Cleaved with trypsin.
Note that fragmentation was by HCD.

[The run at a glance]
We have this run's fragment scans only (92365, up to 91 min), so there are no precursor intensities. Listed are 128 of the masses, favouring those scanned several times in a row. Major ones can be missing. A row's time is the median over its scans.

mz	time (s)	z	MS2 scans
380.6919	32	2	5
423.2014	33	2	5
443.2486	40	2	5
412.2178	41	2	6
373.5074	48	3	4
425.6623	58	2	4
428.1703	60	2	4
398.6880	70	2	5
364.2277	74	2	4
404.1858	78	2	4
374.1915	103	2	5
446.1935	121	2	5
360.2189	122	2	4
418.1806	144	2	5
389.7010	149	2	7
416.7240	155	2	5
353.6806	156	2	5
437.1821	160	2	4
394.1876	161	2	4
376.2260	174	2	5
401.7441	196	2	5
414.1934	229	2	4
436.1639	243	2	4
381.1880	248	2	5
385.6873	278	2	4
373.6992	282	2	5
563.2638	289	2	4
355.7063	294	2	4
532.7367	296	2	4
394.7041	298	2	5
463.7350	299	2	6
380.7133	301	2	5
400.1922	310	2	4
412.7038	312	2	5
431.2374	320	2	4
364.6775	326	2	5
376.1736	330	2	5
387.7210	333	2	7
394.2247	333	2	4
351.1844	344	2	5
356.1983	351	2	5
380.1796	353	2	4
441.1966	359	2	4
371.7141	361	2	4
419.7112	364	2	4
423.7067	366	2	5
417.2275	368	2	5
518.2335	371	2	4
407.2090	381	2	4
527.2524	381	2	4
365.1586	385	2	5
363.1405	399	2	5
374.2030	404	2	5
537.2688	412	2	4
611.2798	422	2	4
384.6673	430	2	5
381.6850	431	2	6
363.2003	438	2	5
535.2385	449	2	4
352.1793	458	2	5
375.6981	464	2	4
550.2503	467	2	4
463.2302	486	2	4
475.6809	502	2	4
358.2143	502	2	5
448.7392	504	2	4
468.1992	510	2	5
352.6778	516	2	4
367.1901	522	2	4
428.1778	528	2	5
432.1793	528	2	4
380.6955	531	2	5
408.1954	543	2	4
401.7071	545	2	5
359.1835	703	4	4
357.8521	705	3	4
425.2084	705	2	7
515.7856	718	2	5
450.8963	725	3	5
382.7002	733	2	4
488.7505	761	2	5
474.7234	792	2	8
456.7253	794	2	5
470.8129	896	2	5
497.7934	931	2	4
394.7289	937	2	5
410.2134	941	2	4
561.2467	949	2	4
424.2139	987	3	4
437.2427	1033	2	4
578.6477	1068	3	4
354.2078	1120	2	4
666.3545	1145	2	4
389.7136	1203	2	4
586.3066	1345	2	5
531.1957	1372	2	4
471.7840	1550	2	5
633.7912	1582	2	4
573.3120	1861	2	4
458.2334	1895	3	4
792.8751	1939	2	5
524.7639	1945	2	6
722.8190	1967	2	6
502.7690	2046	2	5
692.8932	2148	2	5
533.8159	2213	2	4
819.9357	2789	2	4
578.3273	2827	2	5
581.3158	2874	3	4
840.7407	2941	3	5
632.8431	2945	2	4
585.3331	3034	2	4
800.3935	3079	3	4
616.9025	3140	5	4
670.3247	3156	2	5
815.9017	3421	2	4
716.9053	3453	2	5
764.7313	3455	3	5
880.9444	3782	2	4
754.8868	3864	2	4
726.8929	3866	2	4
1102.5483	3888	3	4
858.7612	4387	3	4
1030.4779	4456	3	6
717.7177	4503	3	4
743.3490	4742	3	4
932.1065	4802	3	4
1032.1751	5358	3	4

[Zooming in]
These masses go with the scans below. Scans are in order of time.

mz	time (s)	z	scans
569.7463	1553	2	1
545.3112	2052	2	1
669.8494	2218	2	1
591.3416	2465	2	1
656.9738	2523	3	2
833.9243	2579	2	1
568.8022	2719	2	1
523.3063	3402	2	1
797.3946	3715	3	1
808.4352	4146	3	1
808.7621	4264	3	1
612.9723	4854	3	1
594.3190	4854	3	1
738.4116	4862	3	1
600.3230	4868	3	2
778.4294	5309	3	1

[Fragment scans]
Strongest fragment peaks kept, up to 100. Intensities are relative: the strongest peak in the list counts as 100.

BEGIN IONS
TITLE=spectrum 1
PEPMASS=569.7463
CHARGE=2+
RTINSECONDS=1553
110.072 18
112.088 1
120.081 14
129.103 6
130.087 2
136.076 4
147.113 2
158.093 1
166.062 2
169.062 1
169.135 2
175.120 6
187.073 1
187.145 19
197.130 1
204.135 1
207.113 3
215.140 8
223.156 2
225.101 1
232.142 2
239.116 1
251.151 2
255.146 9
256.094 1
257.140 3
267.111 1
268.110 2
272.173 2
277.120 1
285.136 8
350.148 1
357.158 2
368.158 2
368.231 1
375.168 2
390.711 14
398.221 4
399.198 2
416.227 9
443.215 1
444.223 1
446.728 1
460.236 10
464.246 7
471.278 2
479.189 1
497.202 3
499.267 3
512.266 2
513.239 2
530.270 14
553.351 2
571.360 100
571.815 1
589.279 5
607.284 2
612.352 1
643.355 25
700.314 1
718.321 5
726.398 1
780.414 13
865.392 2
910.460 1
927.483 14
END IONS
Assigned peaks:
175.120  y1 +R
232.142  y2 +G
460.236  y4 +PM
589.279  y5 +E
718.321  y6 +E
865.392  y7 +F
187.073  b2 +EG
158.093  y1-17
700.314  y6-18
169.062  b2-18
256.094  b3-18
112.088  Imm-R-17
120.081  Imm-F
Potential peptides:
  EGSFEEPMGR, 0.90

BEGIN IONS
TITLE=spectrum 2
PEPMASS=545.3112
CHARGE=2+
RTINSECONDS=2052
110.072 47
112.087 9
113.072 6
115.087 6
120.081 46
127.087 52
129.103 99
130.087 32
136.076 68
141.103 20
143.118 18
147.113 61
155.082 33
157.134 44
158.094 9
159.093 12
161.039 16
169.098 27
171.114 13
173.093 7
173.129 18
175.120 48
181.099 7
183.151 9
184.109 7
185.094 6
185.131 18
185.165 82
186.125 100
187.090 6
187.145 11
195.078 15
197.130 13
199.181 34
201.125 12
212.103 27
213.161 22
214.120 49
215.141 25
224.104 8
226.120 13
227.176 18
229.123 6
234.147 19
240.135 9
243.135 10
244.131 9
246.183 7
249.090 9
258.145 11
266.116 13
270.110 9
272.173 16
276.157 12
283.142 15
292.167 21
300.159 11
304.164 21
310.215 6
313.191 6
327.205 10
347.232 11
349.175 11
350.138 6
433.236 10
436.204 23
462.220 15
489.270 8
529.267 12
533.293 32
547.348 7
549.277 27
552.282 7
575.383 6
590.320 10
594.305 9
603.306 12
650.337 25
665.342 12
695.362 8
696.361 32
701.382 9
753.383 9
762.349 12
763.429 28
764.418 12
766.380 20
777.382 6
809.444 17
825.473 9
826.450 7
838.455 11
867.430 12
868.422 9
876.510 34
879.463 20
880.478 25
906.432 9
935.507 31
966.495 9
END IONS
Assigned peaks:
147.113  y1 +K
349.175  y3 +SD
436.204  y4 +S
650.337  y6 +TI
763.429  y7 +I
876.510  y8 +I
214.120  b2 +NV
327.205  b3 +I
129.103  y1-18
130.087  y1-17
244.131  y2-18
186.125  a2
Potential peptides:
  NVIITISSDK, 0.99
Further peaks fit a co-eluting peptide: NPALYGELSK (2+), giving b2 212.103, y2 234.147, b3 283.142, y3 347.232, y5 533.293, y6 696.361, y7 809.444, y8 880.478

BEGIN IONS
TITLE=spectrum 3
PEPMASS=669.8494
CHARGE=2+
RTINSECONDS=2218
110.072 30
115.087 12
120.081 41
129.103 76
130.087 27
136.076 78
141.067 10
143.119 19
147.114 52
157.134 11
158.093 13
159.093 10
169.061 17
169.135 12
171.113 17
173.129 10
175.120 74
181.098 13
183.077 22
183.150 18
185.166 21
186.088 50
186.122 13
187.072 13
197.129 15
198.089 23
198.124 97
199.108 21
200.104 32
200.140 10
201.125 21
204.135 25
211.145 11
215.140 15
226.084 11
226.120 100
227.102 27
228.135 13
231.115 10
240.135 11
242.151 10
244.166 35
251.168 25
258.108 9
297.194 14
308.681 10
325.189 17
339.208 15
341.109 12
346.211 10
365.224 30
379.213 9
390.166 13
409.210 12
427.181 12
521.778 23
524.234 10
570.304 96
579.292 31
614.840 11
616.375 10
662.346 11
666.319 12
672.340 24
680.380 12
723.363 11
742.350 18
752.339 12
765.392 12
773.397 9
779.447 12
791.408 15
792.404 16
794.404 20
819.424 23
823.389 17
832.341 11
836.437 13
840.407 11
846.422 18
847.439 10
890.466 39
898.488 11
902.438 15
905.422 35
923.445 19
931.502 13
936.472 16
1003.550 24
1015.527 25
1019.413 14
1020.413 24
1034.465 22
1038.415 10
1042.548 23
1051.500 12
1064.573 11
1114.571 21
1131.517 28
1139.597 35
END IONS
Assigned peaks:
147.114  y1 +K
204.135  y2 +G
616.375  y6
846.422  y8 +DD
1042.548  y10 +PV
521.778  y10(2+)
1139.597  y11 +P
570.304  y11(2+)
200.104  b2 +AQ
129.103  y1-18
130.087  y1-17
183.077  b2-17
Potential peptides:
  AQPPVDDVEALGK, 0.99
Further peaks fit a co-eluting peptide: EGVQEANMVGFR (2+), giving y1 175.120, b2 187.072, y3 379.213, y6 723.363, y7 794.404, y8 923.445, y9 1051.500

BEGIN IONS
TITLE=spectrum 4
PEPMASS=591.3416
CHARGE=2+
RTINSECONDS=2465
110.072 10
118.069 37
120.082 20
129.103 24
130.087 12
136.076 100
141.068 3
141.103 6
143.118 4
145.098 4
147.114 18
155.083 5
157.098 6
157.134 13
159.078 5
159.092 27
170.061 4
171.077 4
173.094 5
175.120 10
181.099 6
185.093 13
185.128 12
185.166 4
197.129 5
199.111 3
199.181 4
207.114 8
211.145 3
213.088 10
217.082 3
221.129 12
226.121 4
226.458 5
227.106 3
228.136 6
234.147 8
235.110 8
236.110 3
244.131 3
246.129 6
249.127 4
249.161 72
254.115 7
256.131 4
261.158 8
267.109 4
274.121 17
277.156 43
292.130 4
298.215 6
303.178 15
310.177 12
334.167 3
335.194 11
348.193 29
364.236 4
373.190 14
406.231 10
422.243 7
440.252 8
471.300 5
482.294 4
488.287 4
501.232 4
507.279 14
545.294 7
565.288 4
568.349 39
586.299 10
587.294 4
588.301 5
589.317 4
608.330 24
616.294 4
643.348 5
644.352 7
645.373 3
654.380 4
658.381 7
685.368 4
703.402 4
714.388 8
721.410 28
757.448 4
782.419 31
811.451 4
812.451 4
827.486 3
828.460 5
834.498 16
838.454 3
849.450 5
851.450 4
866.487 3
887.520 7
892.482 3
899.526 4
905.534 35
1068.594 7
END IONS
Assigned peaks:
147.114  y1 +K
234.147  y2 +S
335.194  y3 +T
406.231  y4 +A
507.279  y5 +T
608.330  y6 +T
721.410  y7 +L
834.498  y8 +L
905.534  y9 +A
1068.594  y10 +Y
277.156  b2 +LY
348.193  b3 +A
129.103  y1-18
130.087  y1-17
703.402  y7-18
887.520  y9-18
249.161  a2
145.098  TA-28 internal
155.083  TA-18 internal
157.134  AL-28 internal
173.094  TA internal
185.128  AL internal
207.114  YA-28 internal
235.110  YA internal
298.215  ALL internal
136.076  Imm-Y
Potential peptides:
  LYALLTTATSK, 0.99

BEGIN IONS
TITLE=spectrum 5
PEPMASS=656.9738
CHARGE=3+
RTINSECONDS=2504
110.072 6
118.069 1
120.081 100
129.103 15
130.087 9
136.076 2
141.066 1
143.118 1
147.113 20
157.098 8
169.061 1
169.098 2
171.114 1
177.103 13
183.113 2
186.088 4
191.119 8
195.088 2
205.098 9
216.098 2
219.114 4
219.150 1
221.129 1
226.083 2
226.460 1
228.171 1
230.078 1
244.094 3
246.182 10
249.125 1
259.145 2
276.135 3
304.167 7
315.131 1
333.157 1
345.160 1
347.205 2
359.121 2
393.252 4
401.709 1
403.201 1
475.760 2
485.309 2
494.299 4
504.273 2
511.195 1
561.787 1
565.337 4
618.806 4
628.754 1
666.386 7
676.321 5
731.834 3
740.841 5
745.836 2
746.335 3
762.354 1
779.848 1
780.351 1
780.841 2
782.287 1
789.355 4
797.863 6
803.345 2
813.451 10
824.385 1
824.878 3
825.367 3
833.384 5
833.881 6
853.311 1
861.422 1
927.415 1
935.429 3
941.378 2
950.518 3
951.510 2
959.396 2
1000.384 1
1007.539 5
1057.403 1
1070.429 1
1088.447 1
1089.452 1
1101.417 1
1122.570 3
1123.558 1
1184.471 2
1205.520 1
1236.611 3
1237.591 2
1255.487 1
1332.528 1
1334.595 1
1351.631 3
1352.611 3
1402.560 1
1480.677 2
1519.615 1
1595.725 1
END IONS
Assigned peaks:
147.113  y1 +K
246.182  y2 +V
393.252  y3 +F
494.299  y4 +T
565.337  y5 +A
666.386  y6 +T
813.451  y7 +F
950.518  y8 +H
475.760  y8(2+)
1007.539  y9 +G
504.273  y9(2+)
1122.570  y10 +D
561.787  y10(2+)
1236.611  y11 +N
618.806  y11(2+)
1351.631  y12 +D
676.321  y12(2+)
1480.677  y13 +E
740.841  y13(2+)
797.863  y14(2+) +N
833.384  y15(2+) +A
935.429  y17(2+) +GF
157.098  b2 +VG
304.167  b3 +F
130.087  y1-17
228.171  y2-18
731.834  y13-18(2+)
789.355  y14-17(2+)
824.385  y15-18(2+)
129.103  a2
177.103  GF-28 internal
186.088  AN internal
191.119  FA-28 internal
195.088  GH internal
205.098  GF internal
216.098  NE-28 internal
219.114  FA internal
221.129  FT-28 internal
226.083  NE-18 internal
230.078  DN internal
244.094  NE internal
249.125  FT internal
276.135  GFA internal
315.131  ANE internal
333.157  FAN internal
359.121  NED internal
110.072  Imm-H
120.081  Imm-F
833.881  y15(2+) iso1
Potential peptides:
  VGFANEDNDGHFTATFVK, 0.99

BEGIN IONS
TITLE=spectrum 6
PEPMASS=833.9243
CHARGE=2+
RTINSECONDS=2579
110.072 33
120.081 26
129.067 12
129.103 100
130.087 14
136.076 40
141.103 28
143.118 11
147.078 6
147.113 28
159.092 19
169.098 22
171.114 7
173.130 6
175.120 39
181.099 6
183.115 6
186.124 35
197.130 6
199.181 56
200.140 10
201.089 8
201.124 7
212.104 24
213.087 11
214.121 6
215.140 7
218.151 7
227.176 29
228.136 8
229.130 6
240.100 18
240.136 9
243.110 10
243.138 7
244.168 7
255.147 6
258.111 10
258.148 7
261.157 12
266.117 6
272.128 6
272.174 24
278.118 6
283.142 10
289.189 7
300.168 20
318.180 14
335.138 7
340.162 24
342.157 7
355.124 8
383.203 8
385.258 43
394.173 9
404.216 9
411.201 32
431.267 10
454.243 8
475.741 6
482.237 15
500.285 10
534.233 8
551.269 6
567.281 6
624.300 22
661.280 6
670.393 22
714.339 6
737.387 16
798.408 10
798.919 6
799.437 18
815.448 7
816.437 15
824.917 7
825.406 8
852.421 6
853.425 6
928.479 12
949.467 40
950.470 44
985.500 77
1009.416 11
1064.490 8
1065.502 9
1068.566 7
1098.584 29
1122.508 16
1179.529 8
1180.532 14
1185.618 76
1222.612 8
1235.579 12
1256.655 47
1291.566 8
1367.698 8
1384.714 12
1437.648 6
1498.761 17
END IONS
Assigned peaks:
175.120  y1 +R
272.174  y2 +P
385.258  y3 +L
500.285  y4 +D
670.393  y6 +GI
799.437  y7 +E
928.479  y8 +E
985.500  y9 +G
1098.584  y10 +L
1185.618  y11 +S
1256.655  y12 +A
1384.714  y13 +Q
1498.761  y14 +N
798.408  y15(2+) +P
169.098  b2 +AP
283.142  b3 +N
411.201  b4 +Q
482.237  b5 +A
1367.698  y13-17
266.117  b3-17
394.173  b4-17
141.103  a2
255.147  a3
383.203  a4
454.243  a5
824.917  prec-18(2+)
240.136  SLG-18 internal
258.148  SLG internal
340.162  PNQ internal
Potential peptides:
  APNQASLGEEGIDLPR, 0.99

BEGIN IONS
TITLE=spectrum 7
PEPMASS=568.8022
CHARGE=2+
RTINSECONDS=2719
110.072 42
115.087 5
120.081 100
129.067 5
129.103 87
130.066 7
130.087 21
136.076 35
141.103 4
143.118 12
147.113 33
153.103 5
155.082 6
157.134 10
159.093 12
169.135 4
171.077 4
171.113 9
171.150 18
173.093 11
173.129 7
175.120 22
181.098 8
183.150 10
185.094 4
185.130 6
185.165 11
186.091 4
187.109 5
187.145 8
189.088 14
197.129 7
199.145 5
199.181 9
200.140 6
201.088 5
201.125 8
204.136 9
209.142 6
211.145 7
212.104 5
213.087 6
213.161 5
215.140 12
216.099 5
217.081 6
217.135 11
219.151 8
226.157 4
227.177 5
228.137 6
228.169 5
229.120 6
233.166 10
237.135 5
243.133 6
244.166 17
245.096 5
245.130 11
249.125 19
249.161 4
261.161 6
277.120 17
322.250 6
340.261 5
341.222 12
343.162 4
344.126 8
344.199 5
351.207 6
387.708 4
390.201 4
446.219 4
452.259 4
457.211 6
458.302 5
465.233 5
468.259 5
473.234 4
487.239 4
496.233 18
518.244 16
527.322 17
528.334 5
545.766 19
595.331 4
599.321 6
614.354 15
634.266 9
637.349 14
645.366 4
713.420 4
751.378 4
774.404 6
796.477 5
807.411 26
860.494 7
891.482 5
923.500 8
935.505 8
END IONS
Assigned peaks:
147.113  y1 +K
527.322  y5
614.354  y6 +S
713.420  y7 +V
860.494  y8 +F
277.120  b2 +FE
129.103  y1-18
130.087  y1-17
249.125  a2
120.081  Imm-F
Potential peptides:
  FEFVSPPSVK, 0.99

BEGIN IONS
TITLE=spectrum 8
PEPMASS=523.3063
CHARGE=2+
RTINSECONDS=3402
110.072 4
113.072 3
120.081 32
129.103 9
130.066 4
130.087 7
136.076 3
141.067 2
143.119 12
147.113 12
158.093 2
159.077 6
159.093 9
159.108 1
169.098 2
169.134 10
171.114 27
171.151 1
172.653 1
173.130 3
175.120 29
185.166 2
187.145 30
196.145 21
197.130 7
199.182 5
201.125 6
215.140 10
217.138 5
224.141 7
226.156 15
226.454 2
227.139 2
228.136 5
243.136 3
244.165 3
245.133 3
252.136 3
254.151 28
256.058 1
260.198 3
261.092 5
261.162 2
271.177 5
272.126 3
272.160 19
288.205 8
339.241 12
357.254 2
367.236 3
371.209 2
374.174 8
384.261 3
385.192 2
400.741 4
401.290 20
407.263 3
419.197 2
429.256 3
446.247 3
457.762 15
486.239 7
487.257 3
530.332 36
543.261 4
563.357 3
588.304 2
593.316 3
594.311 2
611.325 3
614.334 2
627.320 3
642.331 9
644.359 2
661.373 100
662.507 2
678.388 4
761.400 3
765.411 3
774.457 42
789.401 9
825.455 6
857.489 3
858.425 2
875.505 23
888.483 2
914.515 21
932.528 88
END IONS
Assigned peaks:
175.120  y1 +R
288.205  y2 +I
401.290  y3 +L
530.332  y4 +E
661.373  y5 +M
774.457  y6 +L
875.505  y7 +T
932.528  y8 +G
171.114  b2 +IG
272.160  b3 +T
158.093  y1-17
271.177  y2-17
384.261  y3-17
857.489  y7-18
914.515  y8-18
457.762  y8-18(2+)
254.151  b3-18
367.236  b4-18
627.320  b6-18
143.119  a2
244.165  a3
141.067  GT-18 internal
159.077  GT internal
187.145  TL-28 internal
197.130  TL-18 internal
215.140  TL internal
217.138  LM-28 internal
243.136  EL internal
245.133  LM internal
261.092  ME internal
374.174  LME internal
487.257  LMEL internal
Potential peptides:
  IGTLMELIR, 0.99

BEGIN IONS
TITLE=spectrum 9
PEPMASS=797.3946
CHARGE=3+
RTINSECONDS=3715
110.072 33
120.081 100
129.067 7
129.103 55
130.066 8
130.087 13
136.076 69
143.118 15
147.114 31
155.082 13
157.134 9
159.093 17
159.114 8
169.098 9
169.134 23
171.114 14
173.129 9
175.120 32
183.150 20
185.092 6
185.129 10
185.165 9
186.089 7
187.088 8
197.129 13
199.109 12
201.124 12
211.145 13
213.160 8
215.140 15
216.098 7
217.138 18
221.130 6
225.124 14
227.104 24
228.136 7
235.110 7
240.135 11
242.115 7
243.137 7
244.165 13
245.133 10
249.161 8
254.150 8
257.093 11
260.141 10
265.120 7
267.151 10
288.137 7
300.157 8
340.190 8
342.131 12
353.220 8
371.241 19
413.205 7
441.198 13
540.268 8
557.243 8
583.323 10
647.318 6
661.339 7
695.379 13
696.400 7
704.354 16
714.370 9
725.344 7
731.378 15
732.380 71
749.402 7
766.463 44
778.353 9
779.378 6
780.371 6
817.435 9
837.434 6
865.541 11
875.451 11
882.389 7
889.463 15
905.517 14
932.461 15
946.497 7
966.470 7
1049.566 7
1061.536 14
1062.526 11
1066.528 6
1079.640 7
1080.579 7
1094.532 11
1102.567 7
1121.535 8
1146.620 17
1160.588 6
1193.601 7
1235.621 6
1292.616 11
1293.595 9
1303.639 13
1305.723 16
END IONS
Assigned peaks: nothing assigned
Potential peptides: not identified

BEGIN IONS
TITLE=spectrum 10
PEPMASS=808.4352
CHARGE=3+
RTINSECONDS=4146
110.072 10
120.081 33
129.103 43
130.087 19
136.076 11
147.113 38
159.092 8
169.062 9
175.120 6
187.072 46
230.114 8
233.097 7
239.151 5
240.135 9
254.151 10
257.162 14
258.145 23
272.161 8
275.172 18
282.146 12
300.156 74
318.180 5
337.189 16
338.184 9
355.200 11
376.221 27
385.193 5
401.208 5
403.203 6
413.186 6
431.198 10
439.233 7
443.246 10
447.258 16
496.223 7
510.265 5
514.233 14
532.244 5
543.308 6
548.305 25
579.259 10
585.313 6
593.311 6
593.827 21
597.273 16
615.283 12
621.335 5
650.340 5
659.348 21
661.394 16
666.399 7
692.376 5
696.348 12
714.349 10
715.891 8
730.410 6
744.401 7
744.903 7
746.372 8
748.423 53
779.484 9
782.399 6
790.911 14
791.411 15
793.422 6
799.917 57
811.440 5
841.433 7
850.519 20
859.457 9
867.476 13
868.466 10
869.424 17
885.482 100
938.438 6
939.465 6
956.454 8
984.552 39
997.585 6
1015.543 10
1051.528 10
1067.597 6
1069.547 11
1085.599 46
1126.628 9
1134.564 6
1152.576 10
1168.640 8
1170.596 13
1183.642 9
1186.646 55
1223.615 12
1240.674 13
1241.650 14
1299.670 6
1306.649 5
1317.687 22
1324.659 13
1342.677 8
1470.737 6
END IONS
Assigned peaks:
147.113  y1 +K
318.180  y3 +NG
746.372  y7
859.457  y8 +L
1015.543  y10 +GV
1183.642  y12 +PA
666.399  b6
779.484  b7 +I
850.519  b8 +A
997.585  b9 +F
1126.628  b10 +E
1240.674  b11 +N
129.103  y1-18
130.087  y1-17
841.433  y8-18
1069.547  y11-17
120.081  Imm-F
Potential peptides:
  RPEVIAIAFENPAGVLADEINGK, 0.90

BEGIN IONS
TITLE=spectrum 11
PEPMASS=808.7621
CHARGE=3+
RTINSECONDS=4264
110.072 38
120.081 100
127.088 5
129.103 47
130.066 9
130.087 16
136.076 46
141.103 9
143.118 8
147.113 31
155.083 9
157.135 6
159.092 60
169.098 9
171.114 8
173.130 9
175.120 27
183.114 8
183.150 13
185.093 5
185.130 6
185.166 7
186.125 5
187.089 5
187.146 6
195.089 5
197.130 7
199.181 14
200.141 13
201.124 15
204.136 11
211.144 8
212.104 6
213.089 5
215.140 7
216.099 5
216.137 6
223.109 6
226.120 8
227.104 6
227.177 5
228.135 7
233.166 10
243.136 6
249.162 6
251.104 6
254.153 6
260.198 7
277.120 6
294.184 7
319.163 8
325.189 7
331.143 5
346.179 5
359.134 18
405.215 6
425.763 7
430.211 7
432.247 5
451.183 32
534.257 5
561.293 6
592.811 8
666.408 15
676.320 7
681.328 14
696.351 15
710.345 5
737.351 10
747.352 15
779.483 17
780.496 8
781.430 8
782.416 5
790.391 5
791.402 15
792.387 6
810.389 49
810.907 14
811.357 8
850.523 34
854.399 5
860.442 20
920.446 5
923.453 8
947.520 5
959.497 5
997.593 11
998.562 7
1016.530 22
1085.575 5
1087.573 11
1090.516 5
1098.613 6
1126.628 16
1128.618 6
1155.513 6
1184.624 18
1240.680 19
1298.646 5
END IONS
Relative to scan 10, the neutral mass is about 0.98 Da heavier. Recurring here: that scan's b6, b7, b8, b9, b10, b11 and y1. Moved by the same mass: scan 10's y3 to 319.163, y7 to 747.352, y8 to 860.442, y10 to 1016.530, y12 to 1184.624.
Assigned peaks:
147.113  y1 +K
204.136  y2 +G
319.163  y3 +N[Deamidated]
432.247  y4 +I
561.293  y5 +E
676.320  y6 +D
747.352  y7 +A
860.442  y8 +L
959.497  y9 +V
1016.530  y10 +G
1087.573  y11 +A
1184.624  y12 +P
592.811  y12(2+)
1298.646  y13 +N
666.408  b6
779.483  b7 +I
850.523  b8 +A
425.763  b8(2+)
997.593  b9 +F
1126.628  b10 +E
1240.680  b11 +N
129.103  y1-18
130.087  y1-17
186.125  y2-18
325.189  b6-17(2+)
226.120  PAG internal
228.135  AGV internal
120.081  Imm-F
Potential peptides:
  RPEVIAIAFENPAGVLADEIN[Deamidated]GK, 0.99

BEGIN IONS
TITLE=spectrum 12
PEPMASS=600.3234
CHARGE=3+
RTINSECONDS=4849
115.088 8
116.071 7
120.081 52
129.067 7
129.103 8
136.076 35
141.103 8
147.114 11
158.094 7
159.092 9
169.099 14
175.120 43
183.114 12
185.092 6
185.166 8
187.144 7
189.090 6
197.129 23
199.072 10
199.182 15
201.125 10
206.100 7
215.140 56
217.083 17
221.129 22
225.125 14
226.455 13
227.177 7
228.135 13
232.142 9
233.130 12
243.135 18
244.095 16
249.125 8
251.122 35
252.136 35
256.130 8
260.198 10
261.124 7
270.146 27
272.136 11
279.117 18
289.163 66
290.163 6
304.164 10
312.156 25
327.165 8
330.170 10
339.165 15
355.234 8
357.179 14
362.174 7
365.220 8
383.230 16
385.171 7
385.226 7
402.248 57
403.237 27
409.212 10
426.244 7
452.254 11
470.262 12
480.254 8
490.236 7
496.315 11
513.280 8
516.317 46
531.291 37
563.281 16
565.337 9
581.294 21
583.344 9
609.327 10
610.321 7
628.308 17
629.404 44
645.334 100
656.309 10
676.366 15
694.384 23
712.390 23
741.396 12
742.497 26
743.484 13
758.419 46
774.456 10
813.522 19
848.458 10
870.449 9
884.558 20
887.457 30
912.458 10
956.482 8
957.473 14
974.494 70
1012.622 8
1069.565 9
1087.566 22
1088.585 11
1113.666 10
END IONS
Assigned peaks:
175.120  y1 +R
232.142  y2 +G
289.163  y3 +G
402.248  y4 +I
531.291  y5 +E
645.334  y6 +N
758.419  y7 +L
887.457  y8 +E
974.494  y9 +S
243.135  b2 +EL
330.170  b3 +S
712.390  b7
158.094  y1-17
272.136  y3-17
513.280  y5-18
628.308  y6-17
741.396  y7-17
956.482  y9-18
957.473  y9-17
1069.565  y10-18
225.125  b2-18
312.156  b3-18
409.212  b4-18
581.294  b6-18
694.384  b7-18
215.140  a2
141.103  PA-28 internal
169.099  PA internal
183.114  LS-18 internal
185.092  SP internal
189.090  SE-28 internal
199.072  SE-18 internal
199.182  LL-28 internal
201.125  LS internal
217.083  SE internal
227.177  LL internal
228.135  LN internal
244.095  NE internal
252.136  PAT-18 internal
256.130  SPA internal
270.146  PAT internal
339.165  ELN-18 internal
357.179  ELN internal
383.230  PATL internal
470.262  LNEI internal
496.315  PATLL internal
583.344  PATLLS internal
Potential peptides:
  ELSPATLLSELNEIGGR, 0.99

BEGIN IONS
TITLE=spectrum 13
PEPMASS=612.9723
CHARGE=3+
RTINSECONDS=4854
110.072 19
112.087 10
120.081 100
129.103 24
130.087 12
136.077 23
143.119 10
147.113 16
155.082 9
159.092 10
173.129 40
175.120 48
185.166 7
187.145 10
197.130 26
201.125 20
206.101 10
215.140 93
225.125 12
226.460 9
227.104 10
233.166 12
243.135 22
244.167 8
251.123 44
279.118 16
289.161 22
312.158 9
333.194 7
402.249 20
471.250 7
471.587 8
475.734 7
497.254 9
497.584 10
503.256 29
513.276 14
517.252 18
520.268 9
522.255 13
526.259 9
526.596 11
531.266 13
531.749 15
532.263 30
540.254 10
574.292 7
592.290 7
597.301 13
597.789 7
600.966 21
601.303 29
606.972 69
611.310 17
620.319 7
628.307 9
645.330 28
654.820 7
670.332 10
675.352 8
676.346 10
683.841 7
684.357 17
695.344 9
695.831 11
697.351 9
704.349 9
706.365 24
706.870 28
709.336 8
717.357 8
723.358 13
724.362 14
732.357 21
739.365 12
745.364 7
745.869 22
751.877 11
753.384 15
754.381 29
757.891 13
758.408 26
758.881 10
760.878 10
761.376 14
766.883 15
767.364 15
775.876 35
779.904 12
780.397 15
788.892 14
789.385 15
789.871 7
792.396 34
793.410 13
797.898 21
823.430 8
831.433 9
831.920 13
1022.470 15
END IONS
Relative to scan 12, the neutral mass is about 37.95 Da heavier. Shared peaks include that scan's b2, y1, y3, y4, y6 and y7.
Assigned peaks:
175.120  y1 +R
289.161  y3 +GG
402.249  y4 +I
645.330  y6 +NE
758.408  y7 +L
670.332  y12(2+)
754.381  y14(2+) +PA
503.256  y14(3+)
797.898  y15(2+) +S
532.263  y15(3+)
243.135  b2 +EL
513.276  y5-18
628.307  y6-17
697.351  y13-17(2+)
745.364  y14-18(2+)
745.869  y14-17(2+)
788.892  y15-18(2+)
789.385  y15-17(2+)
225.125  b2-18
312.158  b3-18
215.140  a2
606.972  prec-18(3+)
112.087  Imm-R-17
Potential peptides:
  ELSPATLLSELNEIGGR + a calcium ion in place of two protons (+37.947 Da) (site open), 0.90

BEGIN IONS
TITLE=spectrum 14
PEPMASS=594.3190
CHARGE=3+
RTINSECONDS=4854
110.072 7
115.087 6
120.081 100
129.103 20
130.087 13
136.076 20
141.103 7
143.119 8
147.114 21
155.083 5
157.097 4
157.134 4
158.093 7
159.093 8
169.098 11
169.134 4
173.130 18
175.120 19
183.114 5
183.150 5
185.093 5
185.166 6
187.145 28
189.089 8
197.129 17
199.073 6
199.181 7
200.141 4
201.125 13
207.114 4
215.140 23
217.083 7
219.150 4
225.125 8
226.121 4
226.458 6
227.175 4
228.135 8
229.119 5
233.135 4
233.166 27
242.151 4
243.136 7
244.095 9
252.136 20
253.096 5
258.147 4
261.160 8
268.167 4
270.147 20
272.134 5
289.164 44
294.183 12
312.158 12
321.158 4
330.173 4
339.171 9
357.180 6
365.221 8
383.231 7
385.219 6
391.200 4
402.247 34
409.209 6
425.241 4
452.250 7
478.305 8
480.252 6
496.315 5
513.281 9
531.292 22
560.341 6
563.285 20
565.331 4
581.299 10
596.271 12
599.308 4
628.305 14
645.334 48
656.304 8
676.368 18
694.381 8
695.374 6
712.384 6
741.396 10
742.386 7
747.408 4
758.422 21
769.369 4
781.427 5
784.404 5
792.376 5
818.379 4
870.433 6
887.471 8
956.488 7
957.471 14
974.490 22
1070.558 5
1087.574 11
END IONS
Assigned peaks:
175.120  y1 +R
289.164  y3 +GG
402.247  y4 +I
531.292  y5 +E
645.334  y6 +N
758.422  y7 +L
887.471  y8 +E
974.490  y9 +S
1087.574  y10 +L
243.136  b2 +EL
330.173  b3 +S
581.299  b6 +PAT[Dehydrated]
694.381  b7 +L
158.093  y1-17
272.134  y3-17
385.219  y4-17
513.281  y5-18
628.305  y6-17
741.396  y7-17
870.433  y8-17
956.488  y9-18
957.471  y9-17
1070.558  y10-17
225.125  b2-18
312.158  b3-18
409.209  b4-18
480.252  b5-18
563.285  b6-18
676.368  b7-18
215.140  a2
228.135  IGG internal
252.136  PAT[Dehydrated] internal
268.167  AT[Dehydrated]L internal
339.171  SPAT[Dehydrated] internal
357.180  ELN internal
365.221  PAT[Dehydrated]L internal
478.305  PAT[Dehydrated]LL internal
Potential peptides:
  ELSPAT[Dehydrated]LLSELNEIGGR, 0.45
  ELS[Dehydrated]PATLLSELNEIGGR, 0.30
  E[Dehydrated]LSPATLLSELNEIGGR, 0.10
  another sequence or form, 0.15

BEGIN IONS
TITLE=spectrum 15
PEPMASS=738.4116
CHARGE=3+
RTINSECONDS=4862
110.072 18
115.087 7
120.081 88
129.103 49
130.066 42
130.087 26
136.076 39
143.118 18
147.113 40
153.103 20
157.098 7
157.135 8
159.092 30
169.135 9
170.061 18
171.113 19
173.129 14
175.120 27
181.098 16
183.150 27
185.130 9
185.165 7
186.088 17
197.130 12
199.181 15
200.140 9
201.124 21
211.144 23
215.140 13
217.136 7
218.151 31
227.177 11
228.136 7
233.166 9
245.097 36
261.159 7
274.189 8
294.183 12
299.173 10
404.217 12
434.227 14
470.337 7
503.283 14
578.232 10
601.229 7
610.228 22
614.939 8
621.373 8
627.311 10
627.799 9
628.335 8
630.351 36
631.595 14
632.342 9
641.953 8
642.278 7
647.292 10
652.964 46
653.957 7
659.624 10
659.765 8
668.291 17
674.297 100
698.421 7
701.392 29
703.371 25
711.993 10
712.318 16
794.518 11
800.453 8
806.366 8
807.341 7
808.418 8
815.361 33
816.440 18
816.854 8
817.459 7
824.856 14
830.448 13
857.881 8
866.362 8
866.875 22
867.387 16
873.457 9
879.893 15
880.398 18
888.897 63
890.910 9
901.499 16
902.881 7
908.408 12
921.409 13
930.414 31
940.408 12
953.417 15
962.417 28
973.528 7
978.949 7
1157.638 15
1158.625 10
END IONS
Assigned peaks:
147.113  y1 +K
434.227  y4 +TAD
630.351  y6 +PV
701.392  y7 +A
800.453  y8 +V
901.499  y9 +T
1157.638  y12 +GQA
171.113  b2 +VA
830.448  b8
129.103  y1-18
130.087  y1-17
153.103  b2-18
143.118  a2
120.081  Imm-F
Potential peptides:
  VAIFDVGQLIGQATVAPVTADK, 0.85
  another sequence or form, 0.15

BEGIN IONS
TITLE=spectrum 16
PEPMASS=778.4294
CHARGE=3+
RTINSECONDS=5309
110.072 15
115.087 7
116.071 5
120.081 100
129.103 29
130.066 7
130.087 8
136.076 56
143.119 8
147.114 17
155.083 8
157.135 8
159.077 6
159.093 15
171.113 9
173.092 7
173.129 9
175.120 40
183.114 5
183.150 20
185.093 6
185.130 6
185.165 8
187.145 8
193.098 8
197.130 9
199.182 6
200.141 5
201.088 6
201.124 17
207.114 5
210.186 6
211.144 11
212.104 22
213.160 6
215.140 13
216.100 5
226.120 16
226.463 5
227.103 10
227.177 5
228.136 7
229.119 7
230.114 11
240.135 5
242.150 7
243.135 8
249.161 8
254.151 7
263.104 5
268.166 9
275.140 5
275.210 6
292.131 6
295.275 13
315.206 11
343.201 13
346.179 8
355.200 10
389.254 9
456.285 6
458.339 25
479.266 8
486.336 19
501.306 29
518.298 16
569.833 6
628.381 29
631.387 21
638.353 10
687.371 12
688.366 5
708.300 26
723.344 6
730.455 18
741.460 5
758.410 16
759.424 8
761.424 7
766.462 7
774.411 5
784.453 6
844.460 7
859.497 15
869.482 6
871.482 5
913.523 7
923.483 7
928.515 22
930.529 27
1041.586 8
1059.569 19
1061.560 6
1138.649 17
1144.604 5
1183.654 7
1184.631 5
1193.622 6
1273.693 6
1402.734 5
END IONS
Assigned peaks:
175.120  y1 +R
518.298  y4 +E[Methyl]SL
631.387  y5 +L
730.455  y6 +V
859.497  y7 +E
930.529  y8 +A
1059.569  y9 +E
1273.693  y11 +TL
1402.734  y12 +E
159.077  b2 +AS
230.114  b3 +A
343.201  b4 +I
456.285  b5 +I
784.453  b8 +LNT
212.104  b3-18
913.523  b9-18
1144.604  b11-17
315.206  a4
120.081  Imm-F
Potential peptides:
  ASAIILNTFETLEAEVLE[Methyl]SLR, 0.55
  another sequence or form, 0.45

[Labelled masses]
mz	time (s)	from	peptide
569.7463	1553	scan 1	EGSFEEPMGR
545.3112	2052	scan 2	NVIITISSDK
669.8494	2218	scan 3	AQPPVDDVEALGK
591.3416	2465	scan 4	LYALLTTATSK
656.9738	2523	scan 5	VGFANEDNDGHFTATFVK
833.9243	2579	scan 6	APNQASLGEEGIDLPR
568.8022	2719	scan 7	FEFVSPPSVK
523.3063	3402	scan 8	IGTLMELIR
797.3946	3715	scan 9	unassigned
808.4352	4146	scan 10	RPEVIAIAFENPAGVLADEINGK
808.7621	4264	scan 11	RPEVIAIAFENPAGVLADEIN[Deamidated]GK
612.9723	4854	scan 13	ELSPATLLSELNEIGGR and a calcium ion in place of two protons (+37.947 Da), position not fixed by the fragments
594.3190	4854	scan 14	ELSPAT[Dehydrated]LLSELNEIGGR (site uncertain)
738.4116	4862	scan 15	VAIFDVGQLIGQATVAPVTADK
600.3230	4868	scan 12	ELSPATLLSELNEIGGR
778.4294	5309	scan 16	ASAIILNTFETLEAEVLE[Methyl]SLR (uncertain)